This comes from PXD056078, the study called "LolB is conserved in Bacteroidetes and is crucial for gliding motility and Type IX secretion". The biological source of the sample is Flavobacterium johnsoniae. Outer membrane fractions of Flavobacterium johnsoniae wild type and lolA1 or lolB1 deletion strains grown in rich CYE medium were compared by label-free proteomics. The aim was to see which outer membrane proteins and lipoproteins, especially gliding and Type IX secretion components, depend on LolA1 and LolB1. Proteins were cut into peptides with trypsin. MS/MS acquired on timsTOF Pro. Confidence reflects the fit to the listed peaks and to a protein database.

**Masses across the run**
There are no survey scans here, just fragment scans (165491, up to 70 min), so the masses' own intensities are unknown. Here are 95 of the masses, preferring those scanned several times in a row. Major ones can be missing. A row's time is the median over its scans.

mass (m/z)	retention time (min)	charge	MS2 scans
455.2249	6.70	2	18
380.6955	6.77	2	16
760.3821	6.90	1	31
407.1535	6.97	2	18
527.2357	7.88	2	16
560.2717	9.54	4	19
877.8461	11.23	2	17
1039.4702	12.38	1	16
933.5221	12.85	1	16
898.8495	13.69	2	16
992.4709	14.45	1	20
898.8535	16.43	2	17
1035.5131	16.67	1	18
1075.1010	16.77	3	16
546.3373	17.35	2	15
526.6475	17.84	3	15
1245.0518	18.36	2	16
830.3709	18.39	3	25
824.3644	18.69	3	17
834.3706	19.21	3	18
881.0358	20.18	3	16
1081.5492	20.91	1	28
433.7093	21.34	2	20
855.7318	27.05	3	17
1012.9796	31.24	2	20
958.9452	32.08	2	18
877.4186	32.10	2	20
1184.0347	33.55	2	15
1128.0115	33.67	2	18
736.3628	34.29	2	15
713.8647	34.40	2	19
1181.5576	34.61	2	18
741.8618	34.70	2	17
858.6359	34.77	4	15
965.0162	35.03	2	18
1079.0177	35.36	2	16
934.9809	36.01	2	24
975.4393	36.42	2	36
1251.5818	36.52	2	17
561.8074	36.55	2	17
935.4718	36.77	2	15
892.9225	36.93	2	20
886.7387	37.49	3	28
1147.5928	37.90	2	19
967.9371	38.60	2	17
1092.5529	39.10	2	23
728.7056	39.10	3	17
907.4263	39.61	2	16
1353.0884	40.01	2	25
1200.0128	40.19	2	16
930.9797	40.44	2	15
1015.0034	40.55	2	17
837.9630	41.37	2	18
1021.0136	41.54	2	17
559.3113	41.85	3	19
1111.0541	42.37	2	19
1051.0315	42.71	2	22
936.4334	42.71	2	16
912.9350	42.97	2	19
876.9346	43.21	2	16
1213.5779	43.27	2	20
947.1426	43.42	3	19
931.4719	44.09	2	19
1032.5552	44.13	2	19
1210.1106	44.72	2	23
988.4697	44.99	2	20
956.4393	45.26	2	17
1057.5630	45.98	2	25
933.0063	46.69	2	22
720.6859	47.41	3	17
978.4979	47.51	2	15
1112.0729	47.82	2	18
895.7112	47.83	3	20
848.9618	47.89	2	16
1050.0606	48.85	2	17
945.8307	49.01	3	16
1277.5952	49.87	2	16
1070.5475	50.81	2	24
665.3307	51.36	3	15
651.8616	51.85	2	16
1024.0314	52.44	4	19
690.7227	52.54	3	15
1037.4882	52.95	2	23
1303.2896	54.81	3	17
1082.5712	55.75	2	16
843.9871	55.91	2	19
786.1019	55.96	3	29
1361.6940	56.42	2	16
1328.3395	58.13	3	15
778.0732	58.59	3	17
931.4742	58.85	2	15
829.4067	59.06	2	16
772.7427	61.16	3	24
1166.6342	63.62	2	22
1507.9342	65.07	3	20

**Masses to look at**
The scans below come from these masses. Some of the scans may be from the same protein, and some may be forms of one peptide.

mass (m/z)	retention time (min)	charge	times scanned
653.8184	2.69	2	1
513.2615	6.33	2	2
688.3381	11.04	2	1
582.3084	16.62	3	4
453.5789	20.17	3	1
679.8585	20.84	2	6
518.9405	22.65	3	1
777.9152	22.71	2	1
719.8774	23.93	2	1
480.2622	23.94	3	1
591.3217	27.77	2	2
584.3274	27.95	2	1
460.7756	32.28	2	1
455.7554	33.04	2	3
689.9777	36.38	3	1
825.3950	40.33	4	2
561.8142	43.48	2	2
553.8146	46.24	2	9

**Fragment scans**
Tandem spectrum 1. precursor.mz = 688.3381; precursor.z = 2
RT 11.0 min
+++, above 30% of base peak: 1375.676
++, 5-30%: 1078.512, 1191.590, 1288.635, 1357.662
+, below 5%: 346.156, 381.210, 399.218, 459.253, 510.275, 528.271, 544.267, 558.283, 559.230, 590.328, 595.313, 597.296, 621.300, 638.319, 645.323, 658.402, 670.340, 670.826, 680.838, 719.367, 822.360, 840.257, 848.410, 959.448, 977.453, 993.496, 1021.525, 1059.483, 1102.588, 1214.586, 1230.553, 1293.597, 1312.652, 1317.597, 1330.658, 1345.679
Sequence: SPLTEEEK[Carbamidomethyl]NSGK [moderate] or SPLTEEEKNSGK[Carbamidomethyl] [very low]
From: Quinol:cytochrome c oxidoreductase monoheme cytochrome subunit (SAMN05444388_101277, A0A1M6RCA4), if the peptide is right
Fragment annotation under the best match:
381.210	b4-H2O
399.218	b4
528.271	b5
590.328	y5
719.367	y6
848.410	y7
959.448	y8-H2O
977.453	y8
1078.512	y9
1191.590	y10
1288.635	y11
1375.676	precursor

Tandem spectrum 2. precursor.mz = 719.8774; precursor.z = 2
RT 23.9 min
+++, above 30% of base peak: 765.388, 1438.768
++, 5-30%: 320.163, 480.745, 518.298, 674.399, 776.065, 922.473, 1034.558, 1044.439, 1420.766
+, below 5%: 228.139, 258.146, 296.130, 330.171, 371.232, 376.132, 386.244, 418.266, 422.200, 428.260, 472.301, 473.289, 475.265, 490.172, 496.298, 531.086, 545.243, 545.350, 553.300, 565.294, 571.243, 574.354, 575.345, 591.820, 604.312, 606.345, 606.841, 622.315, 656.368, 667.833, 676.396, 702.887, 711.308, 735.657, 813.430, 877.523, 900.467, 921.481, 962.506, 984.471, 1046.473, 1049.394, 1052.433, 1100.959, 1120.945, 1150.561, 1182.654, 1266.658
Sequence: EKFLGVPSYKDR [high]
From: Quinol:cytochrome c oxidoreductase monoheme cytochrome subunit (SAMN05444388_101277, A0A1M6RCA4)
Fragment annotation:
258.146	b2
518.298	b4
656.368	b6-H2O
674.399	b6
765.388	y6
921.481	y8
1034.558	y9
1438.768	precursor

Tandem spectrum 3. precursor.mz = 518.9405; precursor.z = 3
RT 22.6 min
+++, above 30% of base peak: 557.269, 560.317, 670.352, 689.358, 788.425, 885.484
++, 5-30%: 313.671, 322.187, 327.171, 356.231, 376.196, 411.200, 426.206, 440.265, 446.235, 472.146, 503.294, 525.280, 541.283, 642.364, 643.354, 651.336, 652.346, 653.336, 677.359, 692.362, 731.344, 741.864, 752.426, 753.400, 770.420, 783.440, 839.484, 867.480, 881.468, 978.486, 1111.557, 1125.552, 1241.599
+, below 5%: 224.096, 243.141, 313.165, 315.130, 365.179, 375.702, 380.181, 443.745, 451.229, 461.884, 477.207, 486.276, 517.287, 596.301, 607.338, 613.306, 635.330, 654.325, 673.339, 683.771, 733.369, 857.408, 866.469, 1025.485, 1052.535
Sequence: GGKEGQLPVEGTINR [high]
From: Quinol:cytochrome c oxidoreductase monoheme cytochrome subunit (SAMN05444388_101277, A0A1M6RCA4)
Fragment annotation:
243.141	b3
315.130	int. EGQ
327.171	b7-NH3²⁺
411.200	b5-H2O
503.294	y4
557.269	b6
560.317	y5
652.346	b7-H2O
670.352	b7
689.358	y6
770.420	y7-H2O
788.425	y7
866.469	b9
867.480	y8-H2O
885.484	y8
978.486	b10-NH3
1052.535	b11

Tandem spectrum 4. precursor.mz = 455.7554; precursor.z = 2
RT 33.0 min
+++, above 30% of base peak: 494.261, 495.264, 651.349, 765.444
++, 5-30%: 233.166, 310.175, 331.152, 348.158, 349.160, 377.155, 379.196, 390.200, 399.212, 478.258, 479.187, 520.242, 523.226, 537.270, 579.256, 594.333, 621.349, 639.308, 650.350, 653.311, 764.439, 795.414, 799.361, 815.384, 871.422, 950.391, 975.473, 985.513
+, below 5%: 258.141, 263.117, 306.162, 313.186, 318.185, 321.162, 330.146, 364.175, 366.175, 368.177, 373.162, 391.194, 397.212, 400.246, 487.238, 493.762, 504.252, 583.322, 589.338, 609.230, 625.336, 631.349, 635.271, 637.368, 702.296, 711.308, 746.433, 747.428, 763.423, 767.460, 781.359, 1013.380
Sequence: FLGVPSYK [very high]
From: Quinol:cytochrome c oxidoreductase monoheme cytochrome subunit (SAMN05444388_101277, A0A1M6RCA4)
Fragment annotation:
233.166	a2
310.175	y2
318.185	b3
379.196	y3-H2O
397.212	y3
494.261	y4
583.322	b6-H2O
650.350	y6
763.423	y7

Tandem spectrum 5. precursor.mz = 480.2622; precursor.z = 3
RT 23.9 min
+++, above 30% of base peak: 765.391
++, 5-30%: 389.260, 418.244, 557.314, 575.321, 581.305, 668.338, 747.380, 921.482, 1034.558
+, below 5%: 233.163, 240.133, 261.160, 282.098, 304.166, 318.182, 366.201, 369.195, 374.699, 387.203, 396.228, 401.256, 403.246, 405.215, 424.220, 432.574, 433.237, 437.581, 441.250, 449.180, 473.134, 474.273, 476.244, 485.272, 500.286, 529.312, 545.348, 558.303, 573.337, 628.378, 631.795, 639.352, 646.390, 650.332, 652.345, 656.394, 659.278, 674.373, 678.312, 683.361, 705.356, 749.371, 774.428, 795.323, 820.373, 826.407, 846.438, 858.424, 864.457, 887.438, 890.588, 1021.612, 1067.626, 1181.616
Same neutral mass as scan 2, at another charge and at about the same time. Recurring here: scan 2's y6, y8 and y9.
Sequence: EKFLGVPSYKDR [very high]
From: Quinol:cytochrome c oxidoreductase monoheme cytochrome subunit (SAMN05444388_101277, A0A1M6RCA4)
Fragment annotation:
240.133	b2-H2O
261.160	int. FL
318.182	int. FLG
387.203	b3-H2O
405.215	b3
418.244	y3
424.220	y7-NH3²⁺
500.286	b4-H2O
557.314	b5-H2O
575.321	b5
581.305	y4
650.332	y5-H2O
668.338	y5
747.380	y6-H2O
765.391	y6
864.457	y7
921.482	y8
1034.558	y9

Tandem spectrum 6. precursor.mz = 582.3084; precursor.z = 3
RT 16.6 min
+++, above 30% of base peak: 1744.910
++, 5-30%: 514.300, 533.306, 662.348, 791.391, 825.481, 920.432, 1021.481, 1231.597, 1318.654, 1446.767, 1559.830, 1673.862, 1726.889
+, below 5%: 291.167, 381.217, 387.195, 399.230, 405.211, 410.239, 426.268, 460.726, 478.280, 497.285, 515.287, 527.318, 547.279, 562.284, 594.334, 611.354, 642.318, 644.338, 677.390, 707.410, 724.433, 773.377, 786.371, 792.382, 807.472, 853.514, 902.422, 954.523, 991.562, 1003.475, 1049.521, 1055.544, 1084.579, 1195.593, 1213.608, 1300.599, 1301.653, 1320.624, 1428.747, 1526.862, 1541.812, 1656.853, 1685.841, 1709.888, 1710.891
Sequence: ANLKSPLTEEEKNSGK [very high]
From: Quinol:cytochrome c oxidoreductase monoheme cytochrome subunit (SAMN05444388_101277, A0A1M6RCA4)
Fragment annotation:
291.167	y3
387.195	y4-H2O
405.211	y4
410.239	b4-NH3
460.726	y8²⁺
514.300	b5
515.287	y5-H2O
533.306	y5
594.334	b6-NH3
611.354	b6
644.338	y6-H2O
662.348	y6
707.410	b7-NH3
724.433	b7
773.377	y7-H2O
791.391	y7
807.472	b8-H2O
825.481	b8
902.422	y8-H2O
920.432	y8
954.523	b9
1003.475	y9-H2O
1021.481	y9
1195.593	b11-NH3
1213.608	y11-H2O
1318.654	y12
1428.747	y13-H2O
1446.767	y13
1541.812	y14-H2O
1559.830	y14
1656.853	y15-NH3
1673.862	y15
1744.910	precursor

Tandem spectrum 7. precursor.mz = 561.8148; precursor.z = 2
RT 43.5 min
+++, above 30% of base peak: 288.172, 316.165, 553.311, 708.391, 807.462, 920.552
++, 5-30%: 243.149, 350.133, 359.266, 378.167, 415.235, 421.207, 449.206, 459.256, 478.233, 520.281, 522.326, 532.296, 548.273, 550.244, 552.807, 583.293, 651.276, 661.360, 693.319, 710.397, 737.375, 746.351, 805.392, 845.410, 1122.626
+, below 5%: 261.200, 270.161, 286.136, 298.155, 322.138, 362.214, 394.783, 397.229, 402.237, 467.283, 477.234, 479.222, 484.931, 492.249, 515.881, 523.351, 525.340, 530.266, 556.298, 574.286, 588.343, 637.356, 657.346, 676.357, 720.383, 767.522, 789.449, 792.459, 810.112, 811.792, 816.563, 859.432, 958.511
Sequence: W[Oxidation]LVADYVLK [high]
From: Quinol:cytochrome c oxidoreductase monoheme cytochrome subunit (SAMN05444388_101277, A0A1M6RCA4)
Fragment annotation:
288.172	a2
298.155	b2-H2O
316.165	b2
350.133	int. ADY
359.266	y3
378.167	int. DYV
397.229	b3-H2O
415.235	b3
449.206	int. VADY
522.326	y4
552.807	precursor-H2O²⁺
583.293	b5-H2O
637.356	y5
708.391	y6
746.351	b6-H2O
789.449	y7-H2O
807.462	y7
845.410	b7-H2O
920.552	y8
958.511	b8-H2O
1122.626	precursor

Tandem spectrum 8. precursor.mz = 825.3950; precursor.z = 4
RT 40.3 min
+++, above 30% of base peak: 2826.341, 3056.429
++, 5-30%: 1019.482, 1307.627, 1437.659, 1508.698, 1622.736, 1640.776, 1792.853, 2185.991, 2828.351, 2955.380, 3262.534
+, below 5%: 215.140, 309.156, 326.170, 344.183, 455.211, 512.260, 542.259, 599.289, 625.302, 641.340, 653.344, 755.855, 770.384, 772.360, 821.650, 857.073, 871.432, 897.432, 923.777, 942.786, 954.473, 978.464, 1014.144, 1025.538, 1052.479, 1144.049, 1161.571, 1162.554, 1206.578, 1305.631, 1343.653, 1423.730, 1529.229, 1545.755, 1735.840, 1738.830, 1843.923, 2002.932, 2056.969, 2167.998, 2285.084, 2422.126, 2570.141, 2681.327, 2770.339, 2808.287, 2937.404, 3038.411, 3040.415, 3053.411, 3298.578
Sequence: EITEGSIFHVETYGLNAMGSHANQLSAHER [very high]
From: Quinol:cytochrome c oxidoreductase monoheme cytochrome subunit (SAMN05444388_101277, A0A1M6RCA4)
Fragment annotation:
215.140	a2
326.170	b3-H2O
344.183	b3
455.211	b4-H2O
512.260	y4
599.289	y5
625.302	y11²⁺
857.073	y23³⁺
923.777	y25³⁺
942.786	y26³⁺
954.473	y8
978.464	y18²⁺
1019.482	y28³⁺
1162.554	y10
1343.653	b12
1437.659	y13
1508.698	y14
1622.736	y15
1735.840	y16
1792.853	y17
2056.969	y19
2167.998	y20-H2O
2185.991	y20
2285.084	y21
2422.126	y22
2570.141	b24-NH3
2808.287	y26-H2O
2826.341	y26
2937.404	y27-H2O
2955.380	y27
3038.411	y28-H2O
3056.429	y28

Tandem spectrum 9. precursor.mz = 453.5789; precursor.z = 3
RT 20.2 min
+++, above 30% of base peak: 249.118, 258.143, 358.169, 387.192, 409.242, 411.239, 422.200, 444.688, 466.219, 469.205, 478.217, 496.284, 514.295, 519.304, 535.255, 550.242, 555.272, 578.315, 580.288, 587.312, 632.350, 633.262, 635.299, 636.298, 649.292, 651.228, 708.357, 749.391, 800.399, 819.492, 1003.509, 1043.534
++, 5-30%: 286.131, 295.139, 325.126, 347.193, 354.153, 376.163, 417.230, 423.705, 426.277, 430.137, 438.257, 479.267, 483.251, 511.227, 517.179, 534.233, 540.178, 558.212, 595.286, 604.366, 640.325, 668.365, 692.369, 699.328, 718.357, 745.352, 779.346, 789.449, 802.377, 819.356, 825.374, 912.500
Compared with scan 6, this peptide measures about 386.19 Da lighter. The peaks in common include scan 6's b5. Moved by the same mass: scan 6's y8 to 534.233 (y4 here), y9 to 635.299 (y5 here).
Sequence: ANLKSPLTEEEK [high]
From: Quinol:cytochrome c oxidoreductase monoheme cytochrome subunit (SAMN05444388_101277, A0A1M6RCA4)
Fragment annotation:
258.143	y2-H2O
387.192	y3-H2O
496.284	b5-H2O
514.295	b5
534.233	y4
578.315	y10-H2O²⁺
587.312	y10²⁺
635.299	y5
1043.534	y9-NH3

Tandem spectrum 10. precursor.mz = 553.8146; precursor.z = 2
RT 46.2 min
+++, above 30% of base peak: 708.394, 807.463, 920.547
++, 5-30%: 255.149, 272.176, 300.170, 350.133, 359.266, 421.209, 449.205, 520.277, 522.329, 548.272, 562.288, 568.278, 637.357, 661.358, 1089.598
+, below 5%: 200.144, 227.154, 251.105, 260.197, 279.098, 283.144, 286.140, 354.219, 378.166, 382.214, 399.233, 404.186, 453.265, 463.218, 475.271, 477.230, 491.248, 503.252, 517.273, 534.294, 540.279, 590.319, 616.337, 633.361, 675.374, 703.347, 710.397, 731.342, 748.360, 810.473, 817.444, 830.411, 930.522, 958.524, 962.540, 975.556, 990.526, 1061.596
Compared with scan 7, the neutral mass is about 16.00 Da lighter. Recurring here: scan 7's y3, y4, y5, y6, y7 and y8. Shifted by that mass: scan 7's b2 to 300.170.
Sequence: WLVADYVLK [very high]
From: Quinol:cytochrome c oxidoreductase monoheme cytochrome subunit (SAMN05444388_101277, A0A1M6RCA4)
Fragment annotation:
251.105	int. DY-CO
260.197	y2
272.176	a2
279.098	int. DY
286.140	int. VAD
300.170	b2
359.266	y3
378.166	int. DYV
491.248	int. DYVL
522.329	y4
637.357	y5
708.394	y6
748.360	b6
807.463	y7
920.547	y8
Looks chimeric with: YADVILMMAEC[Carbamidomethyl]NAR, charge 3, m/z 552.93; its peaks: b3 350.133, b4 449.205, b5 562.288, b6 675.374

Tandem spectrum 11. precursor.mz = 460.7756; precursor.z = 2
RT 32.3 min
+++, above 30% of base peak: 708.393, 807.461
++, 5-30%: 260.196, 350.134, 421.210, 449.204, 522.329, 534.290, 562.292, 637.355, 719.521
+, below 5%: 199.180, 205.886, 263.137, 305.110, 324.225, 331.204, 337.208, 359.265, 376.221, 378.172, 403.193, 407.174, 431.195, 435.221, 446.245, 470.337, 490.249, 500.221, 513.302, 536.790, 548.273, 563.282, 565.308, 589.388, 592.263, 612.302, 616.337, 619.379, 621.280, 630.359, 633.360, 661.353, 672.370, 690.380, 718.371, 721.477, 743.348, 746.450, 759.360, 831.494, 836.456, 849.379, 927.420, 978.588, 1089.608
Against scan 10, the neutral mass is about 186.08 Da lighter. Recurring here: that scan's y2, y3, y4, y5, y6 and y7. Shifted by that mass: that scan's b6 to 562.292 (b5 here).
Sequence: LVADYVLK [very high]
From: Quinol:cytochrome c oxidoreductase monoheme cytochrome subunit (SAMN05444388_101277, A0A1M6RCA4)
Fragment annotation:
260.196	y2
263.137	int. YV
350.134	int. ADY
359.265	y3
376.221	int. YVL
449.204	int. VADY
522.329	y4
534.290	a5
562.292	b5
633.360	a6
637.355	y5
661.353	b6
690.380	y6-H2O
708.393	y6
807.461	y7

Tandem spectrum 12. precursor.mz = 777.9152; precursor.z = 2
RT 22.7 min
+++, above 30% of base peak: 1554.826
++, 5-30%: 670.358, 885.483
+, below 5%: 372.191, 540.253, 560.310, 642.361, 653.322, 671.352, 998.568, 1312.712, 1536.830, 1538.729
The same neutral mass as scan 3, in a different charge state and at about the same time. Recurring here: scan 3's b7, y5 and y8.
Sequence: GGKEGQLPVEGTINR [high]
From: Quinol:cytochrome c oxidoreductase monoheme cytochrome subunit (SAMN05444388_101277, A0A1M6RCA4)
Fragment annotation:
372.191	b4
540.253	b6-NH3
560.310	y5
642.361	a7
653.322	b7-NH3
670.358	b7
671.352	y6-H2O
885.483	y8
998.568	y9
1312.712	y12
1554.826	precursor

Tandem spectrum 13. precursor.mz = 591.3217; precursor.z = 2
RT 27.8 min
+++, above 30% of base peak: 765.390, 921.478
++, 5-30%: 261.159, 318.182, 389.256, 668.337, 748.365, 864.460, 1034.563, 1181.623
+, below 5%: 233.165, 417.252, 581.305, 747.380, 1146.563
Relative to scan 2, the neutral mass is about 257.11 Da lighter. Recurring here: that scan's y6, y8 and y9.
Sequence: FLGVPSYKDR [very high]
From: Quinol:cytochrome c oxidoreductase monoheme cytochrome subunit (SAMN05444388_101277, A0A1M6RCA4)
Fragment annotation:
233.165	a2
261.159	b2
318.182	b3
389.256	a4
417.252	b4
581.305	y4
668.337	y5
747.380	y6-H2O
748.365	y6-NH3
765.390	y6
864.460	y7
921.478	y8
1034.563	y9

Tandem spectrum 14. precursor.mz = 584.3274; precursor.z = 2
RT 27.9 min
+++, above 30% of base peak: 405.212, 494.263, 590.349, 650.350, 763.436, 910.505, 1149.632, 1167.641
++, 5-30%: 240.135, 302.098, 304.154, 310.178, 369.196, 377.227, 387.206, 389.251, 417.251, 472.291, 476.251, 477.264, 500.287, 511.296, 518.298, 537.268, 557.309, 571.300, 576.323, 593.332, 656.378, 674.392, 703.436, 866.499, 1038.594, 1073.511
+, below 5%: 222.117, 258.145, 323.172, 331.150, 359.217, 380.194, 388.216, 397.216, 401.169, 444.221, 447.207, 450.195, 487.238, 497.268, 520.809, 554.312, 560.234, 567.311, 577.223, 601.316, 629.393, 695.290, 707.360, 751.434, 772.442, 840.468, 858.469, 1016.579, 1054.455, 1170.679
Compared with scan 4, the neutral mass is about 257.14 Da heavier. Shared peaks include scan 4's y2, y3, y4, y6 and y7.
Sequence: EKFLGVPSYK [very high]
From: Quinol:cytochrome c oxidoreductase monoheme cytochrome subunit (SAMN05444388_101277, A0A1M6RCA4)
Fragment annotation:
240.135	b2-H2O
258.145	b2
310.178	y2
387.206	b3-H2O
397.216	y3
405.212	b3
417.251	int. FLGV
476.251	y4-H2O
494.263	y4
500.287	b4-H2O
511.296	y9-NH3²⁺
518.298	b4
557.309	b5-H2O
593.332	y5
650.350	y6
656.378	b6-H2O
674.392	b6
763.436	y7
840.468	b8-H2O
858.469	b8
910.505	y8
1038.594	y9
1167.641	precursor
Looks chimeric with: DGEYLITGTAK, charge 2, m/z 584.30; its peaks: b3 302.098, y5 477.264, y6 590.349, y7 703.436, y8 866.499

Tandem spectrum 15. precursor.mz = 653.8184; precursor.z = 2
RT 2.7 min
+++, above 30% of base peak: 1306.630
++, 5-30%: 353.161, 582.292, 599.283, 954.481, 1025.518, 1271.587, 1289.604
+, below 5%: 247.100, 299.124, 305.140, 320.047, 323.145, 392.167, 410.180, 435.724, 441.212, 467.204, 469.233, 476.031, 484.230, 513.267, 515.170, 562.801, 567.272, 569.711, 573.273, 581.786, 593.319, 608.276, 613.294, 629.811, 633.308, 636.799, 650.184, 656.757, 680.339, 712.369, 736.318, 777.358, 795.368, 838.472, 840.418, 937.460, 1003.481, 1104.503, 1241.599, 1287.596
Sequence: GSHANQLSAHER [very high]
From: Quinol:cytochrome c oxidoreductase monoheme cytochrome subunit (SAMN05444388_101277, A0A1M6RCA4)
Fragment annotation:
323.145	int. HAN
353.161	b4
410.180	int. SHAN
441.212	y3
467.204	b5
469.233	y8-NH3²⁺
513.267	y9²⁺
573.273	y10-NH3²⁺
581.786	y10²⁺
599.283	y5
712.369	y6
777.358	b8-H2O
795.368	b8
840.418	y7
937.460	y8-NH3
954.481	y8
1003.481	b10
1025.518	y9
1306.630	precursor

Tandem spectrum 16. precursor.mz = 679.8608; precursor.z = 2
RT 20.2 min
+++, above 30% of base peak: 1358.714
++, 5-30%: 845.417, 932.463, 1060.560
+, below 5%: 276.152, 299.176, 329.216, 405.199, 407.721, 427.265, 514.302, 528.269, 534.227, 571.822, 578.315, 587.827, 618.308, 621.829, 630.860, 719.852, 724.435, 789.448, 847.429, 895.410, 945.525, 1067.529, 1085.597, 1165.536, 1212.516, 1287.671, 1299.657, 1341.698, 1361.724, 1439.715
Relative to scan 6, this peptide measures about 386.20 Da lighter. Shared peaks include scan 6's b5 and b7. Shifted by that mass: that scan's y6 to 276.152 (y2 here), y7 to 405.199 (y3 here), y12 to 932.463 (y8 here), y13 to 1060.560 (y9 here), y15 to 1287.671 (y11 here).
Sequence: ANLKSPLTEEEK [very high]
From: Quinol:cytochrome c oxidoreductase monoheme cytochrome subunit (SAMN05444388_101277, A0A1M6RCA4)
Fragment annotation:
276.152	y2
299.176	b3
329.216	int. LKS
405.199	y3
427.265	b4
514.302	b5
578.315	y10-H2O²⁺
724.435	b7
845.417	y7
932.463	y8
1060.560	y9
1287.671	y11
1358.714	precursor

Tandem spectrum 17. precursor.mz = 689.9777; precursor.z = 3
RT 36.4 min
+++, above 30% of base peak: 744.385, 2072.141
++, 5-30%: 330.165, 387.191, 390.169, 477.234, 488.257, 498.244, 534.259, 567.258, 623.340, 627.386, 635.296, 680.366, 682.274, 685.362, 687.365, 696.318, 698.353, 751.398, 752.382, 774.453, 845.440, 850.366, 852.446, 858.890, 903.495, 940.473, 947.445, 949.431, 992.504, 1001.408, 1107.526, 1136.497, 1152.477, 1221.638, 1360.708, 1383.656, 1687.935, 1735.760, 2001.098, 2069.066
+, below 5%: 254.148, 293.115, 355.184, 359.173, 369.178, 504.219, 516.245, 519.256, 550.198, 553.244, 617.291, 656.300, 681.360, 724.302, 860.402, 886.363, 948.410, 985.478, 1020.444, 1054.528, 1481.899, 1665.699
Sequence: GFEPYEYENSTAGYELAK [high]
From: Quinol:cytochrome c oxidoreductase monoheme cytochrome subunit (SAMN05444388_101277, A0A1M6RCA4)
Fragment annotation:
623.340	y5
680.366	y6
751.398	y7
852.446	y8
858.890	y15-H2O²⁺
886.363	b7
Looks chimeric with: GTLDFTGPLNESK, charge 2, m/z 689.85; its peaks: y4 477.234, b5 534.259, y6 687.365, y7 744.385, y8 845.440, y9 992.504, y10 1107.526

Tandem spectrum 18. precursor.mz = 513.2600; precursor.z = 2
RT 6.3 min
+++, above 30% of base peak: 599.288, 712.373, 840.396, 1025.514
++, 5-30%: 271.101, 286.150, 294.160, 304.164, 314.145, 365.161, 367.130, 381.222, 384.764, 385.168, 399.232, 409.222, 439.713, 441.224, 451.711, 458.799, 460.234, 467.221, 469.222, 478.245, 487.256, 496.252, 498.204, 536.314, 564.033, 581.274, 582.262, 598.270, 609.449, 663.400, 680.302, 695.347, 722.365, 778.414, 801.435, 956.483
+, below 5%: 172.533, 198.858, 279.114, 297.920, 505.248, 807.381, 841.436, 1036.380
Compared with scan 15, this peptide measures about 281.12 Da lighter. Recurring here: that scan's y5 and y6. Shifted by that mass: that scan's b10 to 722.365 (b7 here).
Sequence: ANQLSAHER [high]
From: Quinol:cytochrome c oxidoreductase monoheme cytochrome subunit (SAMN05444388_101277, A0A1M6RCA4)
Fragment annotation:
286.150	a3
304.164	y2
314.145	b3
409.222	b4-H2O
441.224	y3
469.222	y8-NH3²⁺
496.252	b5-H2O
581.274	y5-H2O
582.262	y5-NH3
599.288	y5
695.347	y6-NH3
712.373	y6
722.365	b7
1025.514	precursor

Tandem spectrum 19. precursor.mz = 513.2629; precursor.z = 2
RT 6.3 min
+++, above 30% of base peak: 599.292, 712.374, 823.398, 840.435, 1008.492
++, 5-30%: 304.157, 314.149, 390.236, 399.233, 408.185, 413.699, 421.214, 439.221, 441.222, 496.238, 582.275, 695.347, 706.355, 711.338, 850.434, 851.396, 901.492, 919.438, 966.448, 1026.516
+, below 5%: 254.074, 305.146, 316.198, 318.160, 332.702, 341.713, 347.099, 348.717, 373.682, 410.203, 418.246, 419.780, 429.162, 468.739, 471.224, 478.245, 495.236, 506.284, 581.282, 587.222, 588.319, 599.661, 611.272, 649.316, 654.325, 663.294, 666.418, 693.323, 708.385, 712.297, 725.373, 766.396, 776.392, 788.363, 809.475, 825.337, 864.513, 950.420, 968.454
The same precursor as scan 18 and at about the same time. Recurring here: scan 18's b3, y2, y3, y5 and y6.
Sequence: ANQLSAHER [very high]
From: Quinol:cytochrome c oxidoreductase monoheme cytochrome subunit (SAMN05444388_101277, A0A1M6RCA4)
Fragment annotation:
304.157	y2
314.149	b3
410.203	b4-NH3
441.222	y3
468.739	y8-H2O²⁺
495.236	y4-NH3
581.282	y5-H2O
599.292	y5
695.347	y6-NH3
712.374	y6
823.398	y7-NH3
840.435	y7
851.396	b8

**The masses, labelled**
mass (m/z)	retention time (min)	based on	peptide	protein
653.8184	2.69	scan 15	GSHANQLSAHER	Quinol:cytochrome c oxidoreductase monoheme cytochrome subunit (A0A1M6RCA4)
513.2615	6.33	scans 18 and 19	ANQLSAHER	Quinol:cytochrome c oxidoreductase monoheme cytochrome subunit (A0A1M6RCA4)
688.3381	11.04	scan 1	SPLTEEEK[Carbamidomethyl]NSGK (uncertain)	Quinol:cytochrome c oxidoreductase monoheme cytochrome subunit (A0A1M6RCA4), if the peptide is right
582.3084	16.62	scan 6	ANLKSPLTEEEKNSGK	Quinol:cytochrome c oxidoreductase monoheme cytochrome subunit (A0A1M6RCA4)
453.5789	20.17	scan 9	ANLKSPLTEEEK	Quinol:cytochrome c oxidoreductase monoheme cytochrome subunit (A0A1M6RCA4)
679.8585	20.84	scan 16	ANLKSPLTEEEK	Quinol:cytochrome c oxidoreductase monoheme cytochrome subunit (A0A1M6RCA4)
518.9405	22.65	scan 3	GGKEGQLPVEGTINR	Quinol:cytochrome c oxidoreductase monoheme cytochrome subunit (A0A1M6RCA4)
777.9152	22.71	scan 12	GGKEGQLPVEGTINR	Quinol:cytochrome c oxidoreductase monoheme cytochrome subunit (A0A1M6RCA4)
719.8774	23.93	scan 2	EKFLGVPSYKDR	Quinol:cytochrome c oxidoreductase monoheme cytochrome subunit (A0A1M6RCA4)
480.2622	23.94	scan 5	EKFLGVPSYKDR	Quinol:cytochrome c oxidoreductase monoheme cytochrome subunit (A0A1M6RCA4)
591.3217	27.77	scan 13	FLGVPSYKDR	Quinol:cytochrome c oxidoreductase monoheme cytochrome subunit (A0A1M6RCA4)
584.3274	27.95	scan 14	EKFLGVPSYK	Quinol:cytochrome c oxidoreductase monoheme cytochrome subunit (A0A1M6RCA4)
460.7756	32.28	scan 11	LVADYVLK	Quinol:cytochrome c oxidoreductase monoheme cytochrome subunit (A0A1M6RCA4)
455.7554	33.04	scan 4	FLGVPSYK	Quinol:cytochrome c oxidoreductase monoheme cytochrome subunit (A0A1M6RCA4)
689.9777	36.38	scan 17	GFEPYEYENSTAGYELAK	Quinol:cytochrome c oxidoreductase monoheme cytochrome subunit (A0A1M6RCA4)
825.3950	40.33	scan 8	EITEGSIFHVETYGLNAMGSHANQLSAHER	Quinol:cytochrome c oxidoreductase monoheme cytochrome subunit (A0A1M6RCA4)
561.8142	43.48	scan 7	W[Oxidation]LVADYVLK	Quinol:cytochrome c oxidoreductase monoheme cytochrome subunit (A0A1M6RCA4)
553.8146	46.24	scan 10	WLVADYVLK	Quinol:cytochrome c oxidoreductase monoheme cytochrome subunit (A0A1M6RCA4)

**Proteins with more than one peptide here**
- Scans 2, 3, 4, 5, 6, 7, 8, 9, 10, 11, 12, 13, 14, 15, 16, 17, 18 and 19: 13 peptides of Quinol:cytochrome c oxidoreductase monoheme cytochrome subunit (SAMN05444388_101277, A0A1M6RCA4). These scans cover residues 51-99 and 126-176 of its 181 residues. Scan 1 may belong here too.